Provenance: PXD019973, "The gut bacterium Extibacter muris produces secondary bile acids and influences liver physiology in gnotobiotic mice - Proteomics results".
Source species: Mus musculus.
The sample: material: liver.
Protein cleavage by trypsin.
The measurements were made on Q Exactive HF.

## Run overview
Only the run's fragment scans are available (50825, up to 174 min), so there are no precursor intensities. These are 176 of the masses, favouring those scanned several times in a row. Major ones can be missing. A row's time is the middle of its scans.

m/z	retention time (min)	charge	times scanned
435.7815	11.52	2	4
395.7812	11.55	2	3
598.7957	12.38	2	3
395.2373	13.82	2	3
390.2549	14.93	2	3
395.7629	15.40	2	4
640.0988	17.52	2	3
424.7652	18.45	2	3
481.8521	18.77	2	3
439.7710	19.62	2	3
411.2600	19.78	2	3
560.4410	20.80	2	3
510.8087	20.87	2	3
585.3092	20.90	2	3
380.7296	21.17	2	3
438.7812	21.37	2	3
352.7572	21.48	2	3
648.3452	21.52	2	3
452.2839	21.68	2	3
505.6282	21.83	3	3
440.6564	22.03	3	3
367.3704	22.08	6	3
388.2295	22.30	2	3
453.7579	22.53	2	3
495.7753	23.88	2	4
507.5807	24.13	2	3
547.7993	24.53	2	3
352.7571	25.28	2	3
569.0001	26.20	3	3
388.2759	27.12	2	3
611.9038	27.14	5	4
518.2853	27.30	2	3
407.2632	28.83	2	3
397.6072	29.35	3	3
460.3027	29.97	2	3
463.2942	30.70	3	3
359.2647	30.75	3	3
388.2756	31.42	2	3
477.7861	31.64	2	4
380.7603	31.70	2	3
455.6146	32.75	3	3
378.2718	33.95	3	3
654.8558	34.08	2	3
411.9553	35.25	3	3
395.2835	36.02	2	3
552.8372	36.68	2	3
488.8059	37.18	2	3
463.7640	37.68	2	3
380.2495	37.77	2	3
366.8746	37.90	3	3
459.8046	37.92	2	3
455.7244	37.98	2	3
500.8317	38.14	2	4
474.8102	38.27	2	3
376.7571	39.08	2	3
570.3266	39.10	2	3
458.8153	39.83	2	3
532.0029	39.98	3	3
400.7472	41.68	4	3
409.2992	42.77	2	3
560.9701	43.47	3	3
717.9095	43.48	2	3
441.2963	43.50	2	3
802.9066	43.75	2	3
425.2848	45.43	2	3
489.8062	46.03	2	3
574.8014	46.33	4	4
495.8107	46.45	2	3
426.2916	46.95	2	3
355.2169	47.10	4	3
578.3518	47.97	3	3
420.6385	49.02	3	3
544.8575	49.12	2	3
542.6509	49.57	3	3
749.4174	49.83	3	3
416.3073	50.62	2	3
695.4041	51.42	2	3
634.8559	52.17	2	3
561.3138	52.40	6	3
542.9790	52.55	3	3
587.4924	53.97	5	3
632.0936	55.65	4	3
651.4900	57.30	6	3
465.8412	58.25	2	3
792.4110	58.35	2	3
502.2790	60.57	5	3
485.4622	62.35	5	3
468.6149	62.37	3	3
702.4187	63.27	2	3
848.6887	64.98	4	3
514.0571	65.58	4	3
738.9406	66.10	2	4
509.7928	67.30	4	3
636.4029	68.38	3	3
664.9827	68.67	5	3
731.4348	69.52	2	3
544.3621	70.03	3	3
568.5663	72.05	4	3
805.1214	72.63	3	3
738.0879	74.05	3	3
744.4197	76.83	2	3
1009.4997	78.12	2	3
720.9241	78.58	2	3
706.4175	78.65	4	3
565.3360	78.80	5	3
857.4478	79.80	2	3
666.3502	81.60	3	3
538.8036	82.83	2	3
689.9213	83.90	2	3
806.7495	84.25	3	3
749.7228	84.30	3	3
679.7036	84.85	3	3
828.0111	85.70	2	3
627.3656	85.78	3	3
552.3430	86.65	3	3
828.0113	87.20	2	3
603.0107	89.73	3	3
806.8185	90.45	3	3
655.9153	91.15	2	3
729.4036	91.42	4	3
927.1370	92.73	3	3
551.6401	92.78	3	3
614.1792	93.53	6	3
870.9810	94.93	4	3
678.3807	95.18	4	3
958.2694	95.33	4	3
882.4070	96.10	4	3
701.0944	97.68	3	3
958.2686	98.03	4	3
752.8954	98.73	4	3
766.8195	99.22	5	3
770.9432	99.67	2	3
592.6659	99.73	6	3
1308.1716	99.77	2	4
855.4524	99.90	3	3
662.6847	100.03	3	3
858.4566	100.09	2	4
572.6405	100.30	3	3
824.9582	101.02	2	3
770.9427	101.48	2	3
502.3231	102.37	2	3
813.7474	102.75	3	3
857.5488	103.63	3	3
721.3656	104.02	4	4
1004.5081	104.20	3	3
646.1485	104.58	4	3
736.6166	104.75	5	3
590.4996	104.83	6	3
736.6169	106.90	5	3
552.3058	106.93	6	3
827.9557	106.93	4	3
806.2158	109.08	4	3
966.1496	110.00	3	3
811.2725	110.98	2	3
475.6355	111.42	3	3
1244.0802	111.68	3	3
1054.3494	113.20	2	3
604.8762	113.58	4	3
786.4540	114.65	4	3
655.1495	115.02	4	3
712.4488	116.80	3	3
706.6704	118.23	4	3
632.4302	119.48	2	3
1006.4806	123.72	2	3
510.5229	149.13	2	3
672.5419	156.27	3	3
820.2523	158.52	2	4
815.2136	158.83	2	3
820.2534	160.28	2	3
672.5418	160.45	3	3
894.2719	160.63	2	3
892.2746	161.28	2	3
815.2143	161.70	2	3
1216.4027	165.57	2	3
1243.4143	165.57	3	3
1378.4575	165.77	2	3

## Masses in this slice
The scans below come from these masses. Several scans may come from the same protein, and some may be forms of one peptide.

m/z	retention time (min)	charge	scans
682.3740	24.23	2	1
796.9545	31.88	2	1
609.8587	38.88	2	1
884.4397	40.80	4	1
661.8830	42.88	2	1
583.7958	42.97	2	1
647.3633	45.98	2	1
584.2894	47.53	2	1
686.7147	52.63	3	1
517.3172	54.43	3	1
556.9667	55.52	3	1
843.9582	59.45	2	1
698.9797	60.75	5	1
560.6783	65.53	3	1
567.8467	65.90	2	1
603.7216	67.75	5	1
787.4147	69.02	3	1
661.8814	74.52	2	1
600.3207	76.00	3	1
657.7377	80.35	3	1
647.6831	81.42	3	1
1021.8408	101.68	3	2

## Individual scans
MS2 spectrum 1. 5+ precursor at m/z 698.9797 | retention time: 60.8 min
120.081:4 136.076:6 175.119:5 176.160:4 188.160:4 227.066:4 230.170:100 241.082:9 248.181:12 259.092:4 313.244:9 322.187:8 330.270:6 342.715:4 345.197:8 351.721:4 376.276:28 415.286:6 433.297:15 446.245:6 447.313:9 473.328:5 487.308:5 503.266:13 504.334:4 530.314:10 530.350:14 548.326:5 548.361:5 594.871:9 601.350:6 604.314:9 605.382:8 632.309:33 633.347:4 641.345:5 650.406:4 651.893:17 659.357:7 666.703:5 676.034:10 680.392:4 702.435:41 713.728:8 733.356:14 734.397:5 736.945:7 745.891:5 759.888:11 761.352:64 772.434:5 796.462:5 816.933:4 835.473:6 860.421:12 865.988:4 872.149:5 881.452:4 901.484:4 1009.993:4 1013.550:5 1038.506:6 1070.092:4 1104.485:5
Peak annotations:
mz,ion
376.28,y1
447.31,y2
548.36,y3
605.38,y4
702.44,y5
351.72,y5^2+
530.35,y6^2+
594.87,y7^2+
651.89,y8^2+
736.95,y10^2+
865.99,y12^2+
796.46,y16^3+
345.20,b1
446.25,b2
503.27,b3
632.31,b4
761.35,b5
860.42,b6
1104.49,b8
759.89,b10^2+
1009.99,b14^2+
1038.51,b15^2+
342.72,y5-H2O^2+
604.31,a4
733.36,a5
241.08,internal EE-H2O
259.09,internal EE
415.29,internal GK(tmt)
487.31,internal EK(tmt)
530.31,internal DGK(tmt)
601.35,internal NEK(tmt)
659.36,internal EDGK(tmt)
230.17,intact tag
Assignment: (tmt)-DTGEEVEDGK(tmt)IEEEGLNEK(tmt)PGTAK(tmt)
Estimated confidence: 99%
Also possible: -
Source protein: High mobility group nucleosome-binding domain-containing protein 5 (Hmgn5, Q9JL35)

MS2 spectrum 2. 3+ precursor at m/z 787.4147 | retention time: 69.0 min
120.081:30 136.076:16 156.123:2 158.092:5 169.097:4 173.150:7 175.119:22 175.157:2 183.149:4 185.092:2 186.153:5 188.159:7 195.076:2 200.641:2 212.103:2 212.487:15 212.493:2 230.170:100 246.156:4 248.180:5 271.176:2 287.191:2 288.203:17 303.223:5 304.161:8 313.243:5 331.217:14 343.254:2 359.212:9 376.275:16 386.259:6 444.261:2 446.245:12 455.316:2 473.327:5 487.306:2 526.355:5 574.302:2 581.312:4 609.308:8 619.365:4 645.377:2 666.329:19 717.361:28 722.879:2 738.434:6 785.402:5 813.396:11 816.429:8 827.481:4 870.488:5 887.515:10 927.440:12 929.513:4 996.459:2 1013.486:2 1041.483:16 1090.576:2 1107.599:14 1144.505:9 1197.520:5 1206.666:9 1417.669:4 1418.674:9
Peak annotations:
mz,ion
175.12,y1
304.16,y2
887.52,y5
444.26,y5^2+
1107.60,y7
1206.67,y8
359.21,b1
446.25,b2
609.31,b3
666.33,b4
813.40,b5
927.44,b6
1041.48,b7
158.09,y1-NH3
870.49,y5-NH3
1090.58,y7-NH3
331.22,a1
581.31,a3
785.40,a5
1013.49,a7
455.32,internal PK(tmt)
487.31,internal K(tmt)E
120.08,Imm-F
136.08,Imm-Y
230.17,intact tag
Assignment: (tmt)-ESYGFNNIVGYPK(tmt)EER
Estimated confidence: 99%
Also possible: -
Source protein: Dimethylglycine dehydrogenase, mitochondrial (Dmgdh, Q9DBT9)

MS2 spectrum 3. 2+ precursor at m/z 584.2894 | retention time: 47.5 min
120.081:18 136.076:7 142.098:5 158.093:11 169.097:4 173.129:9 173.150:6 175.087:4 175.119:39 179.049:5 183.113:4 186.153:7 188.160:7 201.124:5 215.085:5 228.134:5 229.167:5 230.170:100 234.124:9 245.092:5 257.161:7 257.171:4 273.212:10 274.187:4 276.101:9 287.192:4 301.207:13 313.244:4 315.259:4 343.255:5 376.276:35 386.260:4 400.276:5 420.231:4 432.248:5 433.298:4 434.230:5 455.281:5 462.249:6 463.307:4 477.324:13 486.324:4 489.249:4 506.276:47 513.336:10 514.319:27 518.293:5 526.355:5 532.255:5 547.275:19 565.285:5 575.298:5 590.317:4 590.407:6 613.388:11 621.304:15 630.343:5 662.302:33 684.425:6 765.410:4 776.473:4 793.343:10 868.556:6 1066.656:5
Peak annotations:
mz,ion
175.12,y1
274.19,y2
506.28,y4
621.30,y5
301.21,b1
432.25,b2
547.28,b3
662.30,b4
793.34,b5
158.09,y1-NH3
257.16,y2-NH3
489.25,y4-NH3
273.21,a1
230.17,intact tag
Assignment: (tmt)-AMDN(deam)MTVR
Estimated confidence: 99%
Also possible: -
Source protein: Adrenodoxin, mitochondrial (Fdx1, P46656)

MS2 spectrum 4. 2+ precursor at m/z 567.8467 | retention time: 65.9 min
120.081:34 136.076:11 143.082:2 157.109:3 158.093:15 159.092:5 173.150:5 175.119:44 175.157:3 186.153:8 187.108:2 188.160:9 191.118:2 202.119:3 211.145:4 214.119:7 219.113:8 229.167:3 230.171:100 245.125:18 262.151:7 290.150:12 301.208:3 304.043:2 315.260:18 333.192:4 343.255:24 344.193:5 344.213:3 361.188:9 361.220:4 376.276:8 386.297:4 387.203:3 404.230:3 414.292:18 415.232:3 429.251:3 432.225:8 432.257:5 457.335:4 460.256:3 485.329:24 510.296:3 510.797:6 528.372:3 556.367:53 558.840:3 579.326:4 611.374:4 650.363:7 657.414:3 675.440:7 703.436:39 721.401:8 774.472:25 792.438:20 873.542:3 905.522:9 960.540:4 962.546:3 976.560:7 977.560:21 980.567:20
Peak annotations:
mz,ion
175.12,y1
262.15,y2
361.22,y3
432.26,y4
579.33,y5
650.36,y6
721.40,y7
792.44,y8
343.26,b1
414.29,b2
485.33,b3
556.37,b4
703.44,b5
774.47,b6
873.54,b7
157.11,y1-H2O
158.09,y1-NH3
245.13,y2-NH3
344.19,y3-NH3
415.23,y4-NH3
315.26,a1
386.30,a2
457.34,a3
528.37,a4
675.44,a5
558.84,parent-H2O^2+
143.08,internal AA
187.11,internal VS
191.12,internal AF-CO
214.12,internal AAA
219.11,internal AF
290.15,internal AAF
361.19,internal AAAF
120.08,Imm-F
230.17,intact tag
Assignment: (tmt)-LAAAFAVSR
Estimated confidence: 99%
Also possible: -
Source protein: Trifunctional enzyme subunit beta, mitochondrial (Hadhb, Q99JY0)

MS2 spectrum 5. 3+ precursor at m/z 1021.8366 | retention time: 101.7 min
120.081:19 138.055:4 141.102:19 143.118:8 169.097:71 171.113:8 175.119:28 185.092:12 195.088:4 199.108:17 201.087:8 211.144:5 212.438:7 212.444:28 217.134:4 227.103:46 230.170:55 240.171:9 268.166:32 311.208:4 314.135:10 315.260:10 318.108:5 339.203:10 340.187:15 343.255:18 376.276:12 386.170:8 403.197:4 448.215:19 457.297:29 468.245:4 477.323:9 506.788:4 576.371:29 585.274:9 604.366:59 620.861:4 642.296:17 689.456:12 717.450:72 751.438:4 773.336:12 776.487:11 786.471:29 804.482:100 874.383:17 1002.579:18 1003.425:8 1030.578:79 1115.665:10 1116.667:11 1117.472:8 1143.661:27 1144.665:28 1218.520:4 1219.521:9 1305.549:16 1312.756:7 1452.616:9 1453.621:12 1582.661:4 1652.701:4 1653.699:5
Peak annotations:
mz,ion
175.12,y1
448.22,y4
585.27,y5
642.30,y6
773.34,y7
874.38,y8
1003.43,y9
1117.47,y10
1218.52,y11
1305.55,y12
1452.62,y13
1652.70,y15
343.26,b1
457.30,b2
604.37,b3
717.45,b4
804.48,b5
1030.58,b7
1143.66,b8
786.47,b5-H2O
315.26,a1
576.37,a3
689.46,a4
776.49,a5
1002.58,a7
1115.67,a8
141.10,internal PA-CO
143.12,internal AV-CO
169.10,internal PA
171.11,internal AV
185.09,internal SP
195.09,internal GH
199.11,internal PE-CO
201.09,internal AE
211.14,internal LP
227.10,internal PE
268.17,internal PAV
314.14,internal SPE
339.20,internal PAVA
340.19,internal PEL
468.25,internal PAVAE
120.08,Imm-F
230.17,intact tag
1116.67,a8 13C
1144.67,b8 13C
1219.52,y11 13C
1453.62,y13 13C
1653.70,y15 13C
Assignment: (tmt)-LNFLSPELPAVAEFSTNETMGHSADR isolated at M+1
Estimated confidence: 40%
Also possible: something unlisted 60%
Source protein: Trifunctional enzyme subunit beta, mitochondrial (Hadhb, Q99JY0), if the peptide is right

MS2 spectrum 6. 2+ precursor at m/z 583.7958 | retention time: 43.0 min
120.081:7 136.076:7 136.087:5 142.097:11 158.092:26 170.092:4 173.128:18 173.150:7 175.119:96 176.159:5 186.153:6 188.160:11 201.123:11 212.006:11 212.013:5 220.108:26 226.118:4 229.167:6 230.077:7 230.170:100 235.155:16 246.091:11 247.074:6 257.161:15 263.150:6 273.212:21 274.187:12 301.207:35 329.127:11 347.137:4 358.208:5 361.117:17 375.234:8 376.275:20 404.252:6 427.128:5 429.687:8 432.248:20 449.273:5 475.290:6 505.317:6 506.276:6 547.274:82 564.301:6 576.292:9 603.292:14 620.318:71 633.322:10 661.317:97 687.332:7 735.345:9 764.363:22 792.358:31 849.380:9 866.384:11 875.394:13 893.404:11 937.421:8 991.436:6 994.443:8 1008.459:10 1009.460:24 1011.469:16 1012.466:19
Compared with scan 3, the neutral mass is about 0.99 Da lighter. The peaks in common include scan 3's b1, b2, b3, y1, y2 and y4. Moved by the same mass: that scan's b4 to 661.32, b5 to 792.36, y5 to 620.32.
Peak annotations:
mz,ion
175.12,y1
274.19,y2
375.23,y3
506.28,y4
620.32,y5
735.35,y6
866.38,y7
301.21,b1
432.25,b2
547.27,b3
661.32,b4
792.36,b5
893.40,b6
158.09,y1-NH3
257.16,y2-NH3
358.21,y3-NH3
603.29,y5-NH3
875.39,b6-H2O
273.21,a1
404.25,a2
633.32,a4
764.36,a5
173.13,internal TV-CO
201.12,internal TV
230.08,internal DN
246.09,internal NM
247.07,internal MD
329.13,internal NMT-H2O
347.14,internal NMT
361.12,internal MDN
230.17,intact tag
Assignment: (tmt)-AMDNMTVR
Estimated confidence: 99%
Also possible: -
Source protein: Adrenodoxin, mitochondrial (Fdx1, P46656)

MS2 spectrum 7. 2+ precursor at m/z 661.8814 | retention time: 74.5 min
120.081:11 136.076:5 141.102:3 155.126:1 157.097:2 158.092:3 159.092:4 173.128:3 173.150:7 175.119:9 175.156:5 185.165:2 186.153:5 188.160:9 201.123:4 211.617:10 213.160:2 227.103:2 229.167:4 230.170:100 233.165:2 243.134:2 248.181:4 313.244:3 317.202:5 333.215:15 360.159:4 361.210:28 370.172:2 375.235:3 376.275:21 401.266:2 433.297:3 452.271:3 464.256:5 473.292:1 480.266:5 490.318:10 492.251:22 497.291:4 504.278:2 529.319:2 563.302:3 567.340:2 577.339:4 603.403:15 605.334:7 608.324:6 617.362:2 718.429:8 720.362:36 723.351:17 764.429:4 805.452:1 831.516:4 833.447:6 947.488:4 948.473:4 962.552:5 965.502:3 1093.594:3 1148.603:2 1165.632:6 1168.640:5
Peak annotations:
mz,ion
376.28,y1
490.32,y2
603.40,y3
718.43,y4
831.52,y5
962.55,y6
361.21,b1
492.25,b2
605.33,b3
720.36,b4
833.45,b5
947.49,b6
473.29,y2-NH3
333.22,a1
464.26,a2
577.34,a3
805.45,a5
360.16,internal MLD
230.17,intact tag
Assignment: (tmt)-MMLDLNK(tmt)
Estimated confidence: 99%
Also possible: -
Source protein: Trifunctional enzyme subunit beta, mitochondrial (Hadhb, Q99JY0)
Apparently also in the isolation window: (tmt)-SYQDPSNAQFLESIR (3+, m/z 662.00): y1 175.12, y3 375.24, b2 480.27, y4 504.28, b3 608.32, y5 617.36, b4 723.35, y6 764.43

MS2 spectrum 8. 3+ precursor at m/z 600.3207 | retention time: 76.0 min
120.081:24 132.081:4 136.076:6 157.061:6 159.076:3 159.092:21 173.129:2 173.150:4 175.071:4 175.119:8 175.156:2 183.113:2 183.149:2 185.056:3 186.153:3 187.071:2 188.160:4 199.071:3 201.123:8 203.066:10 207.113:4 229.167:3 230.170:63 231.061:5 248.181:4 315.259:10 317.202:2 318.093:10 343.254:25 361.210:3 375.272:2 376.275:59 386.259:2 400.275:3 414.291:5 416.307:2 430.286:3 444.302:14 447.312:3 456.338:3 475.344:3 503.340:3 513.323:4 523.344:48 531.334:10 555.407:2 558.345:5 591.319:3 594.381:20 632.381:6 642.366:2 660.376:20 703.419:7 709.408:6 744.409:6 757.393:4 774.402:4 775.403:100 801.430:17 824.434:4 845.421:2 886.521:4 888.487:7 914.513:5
Peak annotations:
mz,ion
376.28,y1
523.34,y2
594.38,y3
709.41,y4
824.43,y5
343.25,b1
444.30,b2
531.33,b3
660.38,b4
775.40,b5
888.49,b6
513.32,b3-H2O
642.37,b4-H2O
757.39,b5-H2O
315.26,a1
416.31,a2
503.34,a3
632.38,a4
159.08,internal DA-CO
173.13,internal LS-CO
175.07,internal SD-CO
183.11,internal LS-H2O
185.06,internal SD-H2O
187.07,internal DA
201.12,internal LS
203.07,internal SD
231.06,internal DD
318.09,internal SDD
120.08,Imm-F
230.17,intact tag
Assignment: (tmt)-LTSEDLSDDAFK(tmt)
Estimated confidence: 99%
Also possible: -
Source protein: Dimethylglycine dehydrogenase, mitochondrial (Dmgdh, Q9DBT9)

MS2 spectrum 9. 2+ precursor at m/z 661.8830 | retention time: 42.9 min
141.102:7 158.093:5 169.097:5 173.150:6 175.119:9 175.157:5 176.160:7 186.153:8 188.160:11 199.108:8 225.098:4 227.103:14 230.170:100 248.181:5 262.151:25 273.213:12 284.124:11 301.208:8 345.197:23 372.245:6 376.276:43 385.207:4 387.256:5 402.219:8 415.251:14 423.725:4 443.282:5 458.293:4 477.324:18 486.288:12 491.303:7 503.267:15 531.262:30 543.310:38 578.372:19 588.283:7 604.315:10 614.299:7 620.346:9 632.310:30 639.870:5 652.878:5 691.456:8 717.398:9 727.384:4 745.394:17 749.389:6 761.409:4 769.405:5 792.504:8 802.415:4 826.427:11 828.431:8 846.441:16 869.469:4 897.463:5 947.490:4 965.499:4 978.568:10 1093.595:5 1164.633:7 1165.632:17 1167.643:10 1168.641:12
Peak annotations:
mz,ion
376.28,y1
477.32,y2
578.37,y3
691.46,y4
792.50,y5
978.57,y7
345.20,b1
402.22,b2
531.26,b3
632.31,b4
745.39,b5
846.44,b6
947.49,b7
614.30,b4-H2O
727.38,b5-H2O
828.43,b6-H2O
503.27,a3
604.32,a4
717.40,a5
652.88,parent-H2O^2+
230.17,intact tag
Assignment: (tmt)-DGETLTTK(tmt)
Estimated confidence: 99%
Also possible: -
Source protein: Adrenodoxin, mitochondrial (Fdx1, P46656)

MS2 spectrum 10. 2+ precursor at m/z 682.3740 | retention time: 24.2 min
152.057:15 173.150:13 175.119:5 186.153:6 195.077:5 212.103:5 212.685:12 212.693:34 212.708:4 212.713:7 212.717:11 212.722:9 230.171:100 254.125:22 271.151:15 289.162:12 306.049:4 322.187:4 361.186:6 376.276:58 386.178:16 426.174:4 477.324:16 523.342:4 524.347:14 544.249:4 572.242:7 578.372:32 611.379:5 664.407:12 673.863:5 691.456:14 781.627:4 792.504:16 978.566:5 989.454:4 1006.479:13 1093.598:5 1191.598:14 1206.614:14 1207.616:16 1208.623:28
Against scan 9, the neutral mass is about 40.98 Da heavier. Recurring here: scan 9's y1, y2, y3, y4, y5 and y7. Shifted by that mass: that scan's b1 to 386.18 (b3 here), b3 to 572.24 (b5 here).
Peak annotations:
mz,ion
376.28,y1
477.32,y2
578.37,y3
691.46,y4
792.50,y5
978.57,y7
1093.60,y8
271.15,b2
386.18,b3
572.24,b5
254.13,b2-NH3
426.17,b4-NH3
544.25,a5
673.86,parent-NH3^2+
230.17,intact tag
Assignment: NRDGETLTTK(tmt)
Estimated confidence: 99%
Also possible: -
Source protein: Adrenodoxin, mitochondrial (Fdx1, P46656)

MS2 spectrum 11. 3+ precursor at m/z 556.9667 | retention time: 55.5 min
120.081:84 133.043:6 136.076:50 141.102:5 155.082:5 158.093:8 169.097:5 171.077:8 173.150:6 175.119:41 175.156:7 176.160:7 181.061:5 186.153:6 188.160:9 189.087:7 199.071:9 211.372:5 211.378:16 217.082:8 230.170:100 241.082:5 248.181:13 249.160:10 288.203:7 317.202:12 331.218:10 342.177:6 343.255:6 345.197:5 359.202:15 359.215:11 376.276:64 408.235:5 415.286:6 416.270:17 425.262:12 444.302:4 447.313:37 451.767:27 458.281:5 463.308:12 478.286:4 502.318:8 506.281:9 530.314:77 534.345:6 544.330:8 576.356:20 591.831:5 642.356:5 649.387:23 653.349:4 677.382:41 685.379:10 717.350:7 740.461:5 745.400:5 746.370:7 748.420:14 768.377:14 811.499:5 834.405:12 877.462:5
Peak annotations:
mz,ion
376.28,y1
447.31,y2
576.36,y3
317.20,b1
416.27,b2
530.31,b3
677.38,b4
748.42,b5
877.46,b6
502.32,a3
649.39,a4
120.08,Imm-F
230.17,intact tag
Assignment: (tmt)-SVNFAESEEAK(tmt)
Estimated confidence: 99%
Also possible: -
Source protein: Alpha-1-antitrypsin 1-5 (Serpina1e, Q00898) (or a close relative)

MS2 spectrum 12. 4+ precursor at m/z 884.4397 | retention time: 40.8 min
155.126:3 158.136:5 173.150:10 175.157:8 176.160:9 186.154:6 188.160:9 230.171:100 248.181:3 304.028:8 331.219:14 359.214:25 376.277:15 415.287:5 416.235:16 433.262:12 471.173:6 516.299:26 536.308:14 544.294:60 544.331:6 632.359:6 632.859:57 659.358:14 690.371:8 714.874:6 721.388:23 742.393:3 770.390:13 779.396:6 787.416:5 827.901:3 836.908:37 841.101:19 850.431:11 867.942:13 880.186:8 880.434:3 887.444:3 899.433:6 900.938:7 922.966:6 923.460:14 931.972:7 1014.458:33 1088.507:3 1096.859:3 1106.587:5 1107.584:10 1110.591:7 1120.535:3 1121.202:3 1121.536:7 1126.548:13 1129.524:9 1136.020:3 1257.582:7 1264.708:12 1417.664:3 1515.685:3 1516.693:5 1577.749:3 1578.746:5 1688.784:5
Peak annotations:
mz,ion
376.28,y1
536.31,y2
721.39,y4
850.43,y5
1264.71,y7
632.86,y7^2+
690.37,y8^2+
867.94,y11^2+
931.97,y12^2+
841.10,y16^3+
359.21,b1
416.24,b2
544.29,b3
770.39,b5
899.43,b6
1014.46,b7
714.87,b9^2+
779.40,b10^2+
836.91,b11^2+
900.94,b12^2+
1136.02,b16^2+
922.97,y12-H2O^2+
923.46,y12-NH3^2+
827.90,b11-H2O^2+
331.22,a1
516.30,a3
742.39,a5
880.19,parent-NH3^4+
415.29,internal GK(tmt)
471.17,internal PEED
544.33,internal GK(tmt)E
659.36,internal EDGK(tmt)
230.17,intact tag
880.43,parent-NH3^4+ 13C
Assignment: (tmt)-EGQPEEDGK(tmt)EDQPEEDGK(tmt)EGQC(cam)K(tmt)
Estimated confidence: 99%
Also possible: -
Source protein: High mobility group nucleosome-binding domain-containing protein 5 (Hmgn5, Q9JL35)

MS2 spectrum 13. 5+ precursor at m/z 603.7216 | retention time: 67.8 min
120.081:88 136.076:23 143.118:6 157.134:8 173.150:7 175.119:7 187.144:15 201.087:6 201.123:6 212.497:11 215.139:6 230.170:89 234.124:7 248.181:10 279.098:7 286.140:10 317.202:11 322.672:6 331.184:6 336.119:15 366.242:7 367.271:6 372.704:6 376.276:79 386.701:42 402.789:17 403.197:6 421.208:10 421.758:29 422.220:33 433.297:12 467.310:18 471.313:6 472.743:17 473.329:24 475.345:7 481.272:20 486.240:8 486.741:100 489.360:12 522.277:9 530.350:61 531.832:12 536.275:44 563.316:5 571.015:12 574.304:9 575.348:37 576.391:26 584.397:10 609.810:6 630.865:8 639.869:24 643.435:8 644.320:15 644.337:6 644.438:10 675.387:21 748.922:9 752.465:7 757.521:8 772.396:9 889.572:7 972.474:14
Peak annotations:
mz,ion
376.28,y1
367.27,y2^2+
402.79,y3^2+
467.31,y4^2+
531.83,y5^2+
575.35,y6^2+
639.87,y7^2+
675.39,y8^2+
748.92,y9^2+
481.27,b2
644.34,b3
322.67,b3^2+
772.40,b4
386.70,b4^2+
422.22,b5^2+
972.47,b6
486.74,b6^2+
536.28,b7^2+
609.81,b8^2+
630.87,y7-H2O^2+
644.32,b9-H2O^2+
201.09,internal AE
120.08,Imm-F
136.08,Imm-Y
230.17,intact tag
Assignment: (tmt)-NHYQAEVFSVNFAESEEAK(tmt)K(tmt)
Estimated confidence: 99%
Also possible: -
Source protein: Alpha-1-antitrypsin 1-5 (Serpina1e, Q00898) (or a close relative)

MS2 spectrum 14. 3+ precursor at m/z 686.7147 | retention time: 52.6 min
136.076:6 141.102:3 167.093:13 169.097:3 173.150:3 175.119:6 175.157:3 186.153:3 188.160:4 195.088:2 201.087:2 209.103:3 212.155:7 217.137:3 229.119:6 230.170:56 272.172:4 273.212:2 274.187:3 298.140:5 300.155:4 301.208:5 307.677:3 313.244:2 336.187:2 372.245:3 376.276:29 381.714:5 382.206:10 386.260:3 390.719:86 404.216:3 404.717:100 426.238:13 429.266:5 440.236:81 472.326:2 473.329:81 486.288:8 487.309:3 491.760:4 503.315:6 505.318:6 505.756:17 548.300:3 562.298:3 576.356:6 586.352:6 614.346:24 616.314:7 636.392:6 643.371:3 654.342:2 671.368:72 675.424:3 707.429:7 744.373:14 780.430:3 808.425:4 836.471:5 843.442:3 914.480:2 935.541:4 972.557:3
Peak annotations:
mz,ion
376.28,y1
473.33,y2
636.39,y3
707.43,y4
836.47,y5
935.54,y6
301.21,b1
372.25,b2
429.27,b3
486.29,b4
614.35,b5
671.37,b6
808.43,b7
404.72,b7^2+
440.24,b8^2+
505.76,b9^2+
562.30,b10^2+
654.34,b6-NH3
273.21,a1
586.35,a5
643.37,a6
780.43,a7
167.09,internal GH-CO
195.09,internal GH
201.09,internal EA
209.10,internal HA
229.12,internal VE
300.16,internal VEA
136.08,Imm-Y
230.17,intact tag
Assignment: (tmt)-AAGGQGHAMIVEAYPK(tmt)
Estimated confidence: 99%
Also possible: -
Source protein: Trifunctional enzyme subunit beta, mitochondrial (Hadhb, Q99JY0)

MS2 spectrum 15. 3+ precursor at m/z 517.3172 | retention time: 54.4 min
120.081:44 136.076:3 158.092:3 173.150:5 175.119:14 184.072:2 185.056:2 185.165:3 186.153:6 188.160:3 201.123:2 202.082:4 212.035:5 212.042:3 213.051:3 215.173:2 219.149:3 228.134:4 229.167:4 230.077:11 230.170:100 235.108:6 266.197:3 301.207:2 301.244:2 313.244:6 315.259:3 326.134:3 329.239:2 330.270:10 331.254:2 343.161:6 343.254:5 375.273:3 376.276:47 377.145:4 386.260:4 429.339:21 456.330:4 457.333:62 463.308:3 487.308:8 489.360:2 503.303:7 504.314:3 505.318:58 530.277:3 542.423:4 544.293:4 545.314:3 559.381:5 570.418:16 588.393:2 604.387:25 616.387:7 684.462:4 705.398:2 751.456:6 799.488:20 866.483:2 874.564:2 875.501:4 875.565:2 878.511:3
Peak annotations:
mz,ion
376.28,y1
505.32,y2
604.39,y3
751.46,y4
866.48,y5
457.33,b2
570.42,b3
684.46,b4
799.49,b5
487.31,y2-H2O
330.27,a1
429.34,a2
542.42,a3
202.08,internal ND-CO
228.13,internal IN
230.08,internal ND
343.16,internal IND
377.15,internal NDF
120.08,Imm-F
230.17,intact tag
Assignment: K(tmt)VINDFVEK(tmt)
Estimated confidence: 95%
Also possible: -
Source protein: Alpha-1-antitrypsin 1-5 (Serpina1e, Q00898) (or a close relative)

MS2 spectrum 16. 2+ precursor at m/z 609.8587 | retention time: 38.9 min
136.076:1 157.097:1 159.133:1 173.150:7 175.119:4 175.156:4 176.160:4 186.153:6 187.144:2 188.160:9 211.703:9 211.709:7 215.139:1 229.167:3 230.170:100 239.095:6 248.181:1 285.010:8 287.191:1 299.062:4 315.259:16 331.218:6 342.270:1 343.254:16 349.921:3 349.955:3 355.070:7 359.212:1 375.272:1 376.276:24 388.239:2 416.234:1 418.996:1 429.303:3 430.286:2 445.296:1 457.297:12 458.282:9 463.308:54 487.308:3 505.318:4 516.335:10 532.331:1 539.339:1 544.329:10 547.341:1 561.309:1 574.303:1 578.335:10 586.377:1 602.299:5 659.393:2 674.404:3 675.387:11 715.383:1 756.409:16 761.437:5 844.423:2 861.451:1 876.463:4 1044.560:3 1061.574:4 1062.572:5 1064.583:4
Peak annotations:
mz,ion
376.28,y1
463.31,y2
674.40,y4
761.44,y5
876.46,y6
343.25,b1
458.28,b2
756.41,b5
445.30,y2-H2O
315.26,a1
430.29,a2
230.17,intact tag
Assignment: (tmt)-LDSNPSK(tmt)
Estimated confidence: 95%
Also possible: -
Source protein: PR domain zinc finger protein 1 (Prdm1, Q60636)

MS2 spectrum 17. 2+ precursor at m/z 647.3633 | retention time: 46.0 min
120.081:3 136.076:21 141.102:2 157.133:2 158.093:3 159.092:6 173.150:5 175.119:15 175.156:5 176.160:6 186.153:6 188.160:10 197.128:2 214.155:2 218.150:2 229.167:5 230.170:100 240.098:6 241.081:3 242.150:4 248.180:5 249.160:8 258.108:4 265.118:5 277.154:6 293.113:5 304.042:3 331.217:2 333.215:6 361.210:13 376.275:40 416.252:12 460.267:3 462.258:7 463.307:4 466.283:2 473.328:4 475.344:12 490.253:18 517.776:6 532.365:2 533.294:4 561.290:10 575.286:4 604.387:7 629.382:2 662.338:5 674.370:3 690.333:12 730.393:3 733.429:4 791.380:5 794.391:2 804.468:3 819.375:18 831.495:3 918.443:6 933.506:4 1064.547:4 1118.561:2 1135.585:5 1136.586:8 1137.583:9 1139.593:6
Peak annotations:
mz,ion
376.28,y1
475.34,y2
604.39,y3
733.43,y4
804.47,y5
933.51,y6
361.21,b1
490.25,b2
561.29,b3
690.33,b4
819.38,b5
918.44,b6
333.22,a1
462.26,a2
533.29,a3
662.34,a4
791.38,a5
230.17,intact tag
Assignment: (tmt)-MEAEEVK(tmt)
Estimated confidence: 90%
Also possible: -
Source protein: High mobility group nucleosome-binding domain-containing protein 5 (Hmgn5, Q9JL35)

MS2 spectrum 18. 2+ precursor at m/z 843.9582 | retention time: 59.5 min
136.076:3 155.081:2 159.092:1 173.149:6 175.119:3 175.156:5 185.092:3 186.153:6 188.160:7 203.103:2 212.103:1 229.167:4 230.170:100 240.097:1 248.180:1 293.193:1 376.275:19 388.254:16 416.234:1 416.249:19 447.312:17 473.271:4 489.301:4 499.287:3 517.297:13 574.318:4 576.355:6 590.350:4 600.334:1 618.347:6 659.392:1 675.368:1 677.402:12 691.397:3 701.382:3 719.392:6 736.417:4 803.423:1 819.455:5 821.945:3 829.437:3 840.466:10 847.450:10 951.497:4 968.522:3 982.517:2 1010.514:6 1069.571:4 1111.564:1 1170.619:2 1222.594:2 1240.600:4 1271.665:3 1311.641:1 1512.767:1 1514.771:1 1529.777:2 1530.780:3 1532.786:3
Peak annotations:
mz,ion
376.28,y1
447.31,y2
576.36,y3
677.40,y4
840.47,y5
968.52,y6
1069.57,y7
1170.62,y8
1271.67,y9
416.25,b1
517.30,b2
618.35,b3
719.39,b4
847.45,b5
1010.51,b6
1111.56,b7
1240.60,b8
1311.64,b9
659.39,y4-H2O
951.50,y6-NH3
499.29,b2-H2O
600.33,b3-H2O
701.38,b4-H2O
829.44,b5-H2O
1222.59,b8-H2O
388.25,a1
489.30,a2
590.35,a3
691.40,a4
819.46,a5
982.52,a6
185.09,internal TT-H2O
203.10,internal TT
136.08,Imm-Y
159.09,Imm-W
230.17,intact tag
Assignment: (tmt)-WTTTQYTEAK(tmt)
Estimated confidence: 99%
Also possible: -
Source protein: Dimethylglycine dehydrogenase, mitochondrial (Dmgdh, Q9DBT9)

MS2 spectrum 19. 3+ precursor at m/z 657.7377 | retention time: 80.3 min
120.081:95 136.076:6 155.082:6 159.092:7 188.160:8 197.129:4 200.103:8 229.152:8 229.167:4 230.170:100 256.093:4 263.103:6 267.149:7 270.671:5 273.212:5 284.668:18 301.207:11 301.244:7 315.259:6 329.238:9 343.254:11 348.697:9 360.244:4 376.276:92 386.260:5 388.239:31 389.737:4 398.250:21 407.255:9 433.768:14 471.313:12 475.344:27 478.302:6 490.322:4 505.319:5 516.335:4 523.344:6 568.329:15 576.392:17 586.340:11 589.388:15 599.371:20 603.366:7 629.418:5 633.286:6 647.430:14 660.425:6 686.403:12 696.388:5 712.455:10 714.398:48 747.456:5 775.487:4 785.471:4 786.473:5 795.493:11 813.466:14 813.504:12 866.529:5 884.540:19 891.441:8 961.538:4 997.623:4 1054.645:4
Peak annotations:
mz,ion
376.28,y1
475.34,y2
576.39,y3
647.43,y4
775.49,y5
343.25,b1
471.31,b2
599.37,b3
712.46,b4
813.50,b5
884.54,b6
997.62,b7
1054.65,b8
629.42,y4-H2O
795.49,b5-H2O
866.53,b6-H2O
315.26,a1
200.10,internal GAA
230.17,intact tag
Assignment: (tmt)-IQQLTALGAAQATVK(tmt)
Estimated confidence: 99%
Also possible: -
Source protein: Prefoldin subunit 5 (Pfdn5, Q9WU28)

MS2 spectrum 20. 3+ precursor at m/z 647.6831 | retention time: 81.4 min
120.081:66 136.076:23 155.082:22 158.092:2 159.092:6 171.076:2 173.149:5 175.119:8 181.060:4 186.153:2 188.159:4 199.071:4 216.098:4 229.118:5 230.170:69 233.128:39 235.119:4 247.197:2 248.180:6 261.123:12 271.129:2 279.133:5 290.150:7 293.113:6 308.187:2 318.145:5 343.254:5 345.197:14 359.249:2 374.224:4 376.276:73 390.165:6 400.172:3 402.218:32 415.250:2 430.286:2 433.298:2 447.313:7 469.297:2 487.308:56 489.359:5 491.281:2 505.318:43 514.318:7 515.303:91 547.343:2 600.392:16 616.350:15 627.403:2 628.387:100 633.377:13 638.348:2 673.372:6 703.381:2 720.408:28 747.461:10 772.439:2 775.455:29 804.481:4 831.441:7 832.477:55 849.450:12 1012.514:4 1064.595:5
Peak annotations:
mz,ion
376.28,y1
505.32,y2
633.38,y3
720.41,y4
849.45,y5
1012.51,y6
345.20,b1
402.22,b2
515.30,b3
628.39,b4
775.46,b5
832.48,b6
359.25,y1-NH3
616.35,y3-NH3
308.19,y3-H2O^2+
703.38,y4-NH3
831.44,y5-H2O
374.22,a2
487.31,a3
600.39,a4
747.46,a5
804.48,a6
155.08,internal GP
216.10,internal SQ
233.13,internal PY-CO
261.12,internal PY
293.11,internal YE
318.15,internal GPY
390.17,internal PYE
120.08,Imm-F
136.08,Imm-Y
230.17,intact tag
Assignment: (tmt)-DGLLFGPYESQEK(tmt)
Estimated confidence: 99%
Also possible: -
Source protein: Dimethylglycine dehydrogenase, mitochondrial (Dmgdh, Q9DBT9)

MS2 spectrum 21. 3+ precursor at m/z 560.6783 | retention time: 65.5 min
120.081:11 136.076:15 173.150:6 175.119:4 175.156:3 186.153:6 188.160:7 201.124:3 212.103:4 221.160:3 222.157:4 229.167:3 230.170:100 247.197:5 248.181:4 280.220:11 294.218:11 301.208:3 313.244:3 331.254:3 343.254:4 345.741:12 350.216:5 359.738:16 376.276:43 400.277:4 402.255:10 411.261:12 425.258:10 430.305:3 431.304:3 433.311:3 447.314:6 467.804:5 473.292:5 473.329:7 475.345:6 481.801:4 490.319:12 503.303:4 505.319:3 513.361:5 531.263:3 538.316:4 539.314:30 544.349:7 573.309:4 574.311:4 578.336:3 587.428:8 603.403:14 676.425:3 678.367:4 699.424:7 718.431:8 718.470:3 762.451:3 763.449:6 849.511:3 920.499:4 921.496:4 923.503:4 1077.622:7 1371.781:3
Against scan 7, this peptide measures about 357.26 Da heavier. Shared peaks include scan 7's y1, y2, y3 and y4. Moved by the same mass: that scan's b1 to 718.47 (b2 here), b2 to 849.51 (b3 here), b4 to 1077.62 (b5 here).
Peak annotations:
mz,ion
376.28,y1
490.32,y2
603.40,y3
718.43,y4
587.43,b1
294.22,b1^2+
718.47,b2
359.74,b2^2+
849.51,b3
425.26,b3^2+
481.80,b4^2+
1077.62,b5
539.31,b5^2+
473.29,y2-NH3
230.17,intact tag
Assignment: (tmt)-K(tmt)MMLDLNK(tmt)
Estimated confidence: 99%
Also possible: -
Source protein: Trifunctional enzyme subunit beta, mitochondrial (Hadhb, Q99JY0)

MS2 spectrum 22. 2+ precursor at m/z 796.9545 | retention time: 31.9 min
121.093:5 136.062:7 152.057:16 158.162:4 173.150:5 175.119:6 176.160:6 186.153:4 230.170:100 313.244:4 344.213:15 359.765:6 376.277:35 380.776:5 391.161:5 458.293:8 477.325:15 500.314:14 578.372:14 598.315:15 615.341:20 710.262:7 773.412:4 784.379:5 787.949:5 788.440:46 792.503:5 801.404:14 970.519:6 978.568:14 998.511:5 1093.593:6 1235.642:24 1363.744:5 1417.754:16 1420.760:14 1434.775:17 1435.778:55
Against scan 10, this peptide measures about 229.16 Da heavier. Recurring here: that scan's y1, y2, y3, y5, y7 and y8. Shifted by that mass: scan 10's b2 to 500.31, b3 to 615.34, b5 to 801.40.
Peak annotations:
mz,ion
376.28,y1
477.33,y2
578.37,y3
792.50,y5
978.57,y7
1093.59,y8
344.21,b1
500.31,b2
615.34,b3
801.40,b5
598.32,b3-NH3
784.38,b5-NH3
998.51,b7-NH3
773.41,a5
787.95,parent-H2O^2+
788.44,parent-NH3^2+
230.17,intact tag
Assignment: (tmt)-NRDGETLTTK(tmt)
Estimated confidence: 99%
Also possible: -
Source protein: Adrenodoxin, mitochondrial (Fdx1, P46656)

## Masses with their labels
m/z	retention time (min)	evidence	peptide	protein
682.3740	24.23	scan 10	NRDGETLTTK(tmt)	Fdx1
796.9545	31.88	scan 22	(tmt)-NRDGETLTTK(tmt)	Fdx1
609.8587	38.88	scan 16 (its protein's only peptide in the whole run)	(tmt)-LDSNPSK(tmt)	Prdm1 (rests on one peptide)
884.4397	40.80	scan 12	(tmt)-EGQPEEDGK(tmt)EDQPEEDGK(tmt)EGQC(cam)K(tmt)	Hmgn5
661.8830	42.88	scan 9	(tmt)-DGETLTTK(tmt)	Fdx1
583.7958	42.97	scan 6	(tmt)-AMDNMTVR	Fdx1
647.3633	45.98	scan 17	(tmt)-MEAEEVK(tmt)	Hmgn5
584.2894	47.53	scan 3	(tmt)-AMDN(deam)MTVR	Fdx1
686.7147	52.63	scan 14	(tmt)-AAGGQGHAMIVEAYPK(tmt)	Hadhb
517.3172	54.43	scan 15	K(tmt)VINDFVEK(tmt)	Serpina1e (or a close relative)
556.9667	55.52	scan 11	(tmt)-SVNFAESEEAK(tmt)	Serpina1e (or a close relative)
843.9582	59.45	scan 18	(tmt)-WTTTQYTEAK(tmt)	Dmgdh
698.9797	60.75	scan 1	(tmt)-DTGEEVEDGK(tmt)IEEEGLNEK(tmt)PGTAK(tmt)	Hmgn5
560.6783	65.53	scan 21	(tmt)-K(tmt)MMLDLNK(tmt)	Hadhb
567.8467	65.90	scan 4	(tmt)-LAAAFAVSR	Hadhb
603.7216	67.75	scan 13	(tmt)-NHYQAEVFSVNFAESEEAK(tmt)K(tmt)	Serpina1e (or a close relative)
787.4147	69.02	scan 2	(tmt)-ESYGFNNIVGYPK(tmt)EER	Dmgdh
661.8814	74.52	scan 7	(tmt)-MMLDLNK(tmt)	Hadhb
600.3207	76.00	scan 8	(tmt)-LTSEDLSDDAFK(tmt)	Dmgdh
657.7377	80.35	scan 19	(tmt)-IQQLTALGAAQATVK(tmt)	Pfdn5
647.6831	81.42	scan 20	(tmt)-DGLLFGPYESQEK(tmt)	Dmgdh
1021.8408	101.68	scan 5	(tmt)-LNFLSPELPAVAEFSTNETMGHSADR isolated at M+1 (only a guess)	Hadhb, if the peptide is right

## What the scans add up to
- Scans 1, 12 and 17: 3 peptides of High mobility group nucleosome-binding domain-containing protein 5 (Hmgn5, Q9JL35). These scans cover residues 92-98, 143-166 and 309-331 of its 406 residues.
- Scans 2, 8, 18 and 20: 4 peptides of Dimethylglycine dehydrogenase, mitochondrial (Dmgdh, Q9DBT9). These scans cover residues 298-310, 428-437, 440-455 and 637-648 of its 869 residues.
- Scans 3, 6, 9, 10 and 22: 3 peptides of Adrenodoxin, mitochondrial (Fdx1, P46656). These scans cover residues 77-86 and 163-170 of its 188 residues.
- Scans 4, 7, 14 and 21: 4 peptides of Trifunctional enzyme subunit beta, mitochondrial (Hadhb, Q99JY0). These scans cover residues 182-189, 231-239 and 460-475 of its 475 residues. Scan 5 may belong here too.
- Scans 11, 13 and 15: 3 peptides of Alpha-1-antitrypsin 1-5 (Serpina1e, Q00898). These scans cover residues 154-181 of its 413 residues. Each could also come from a close relative.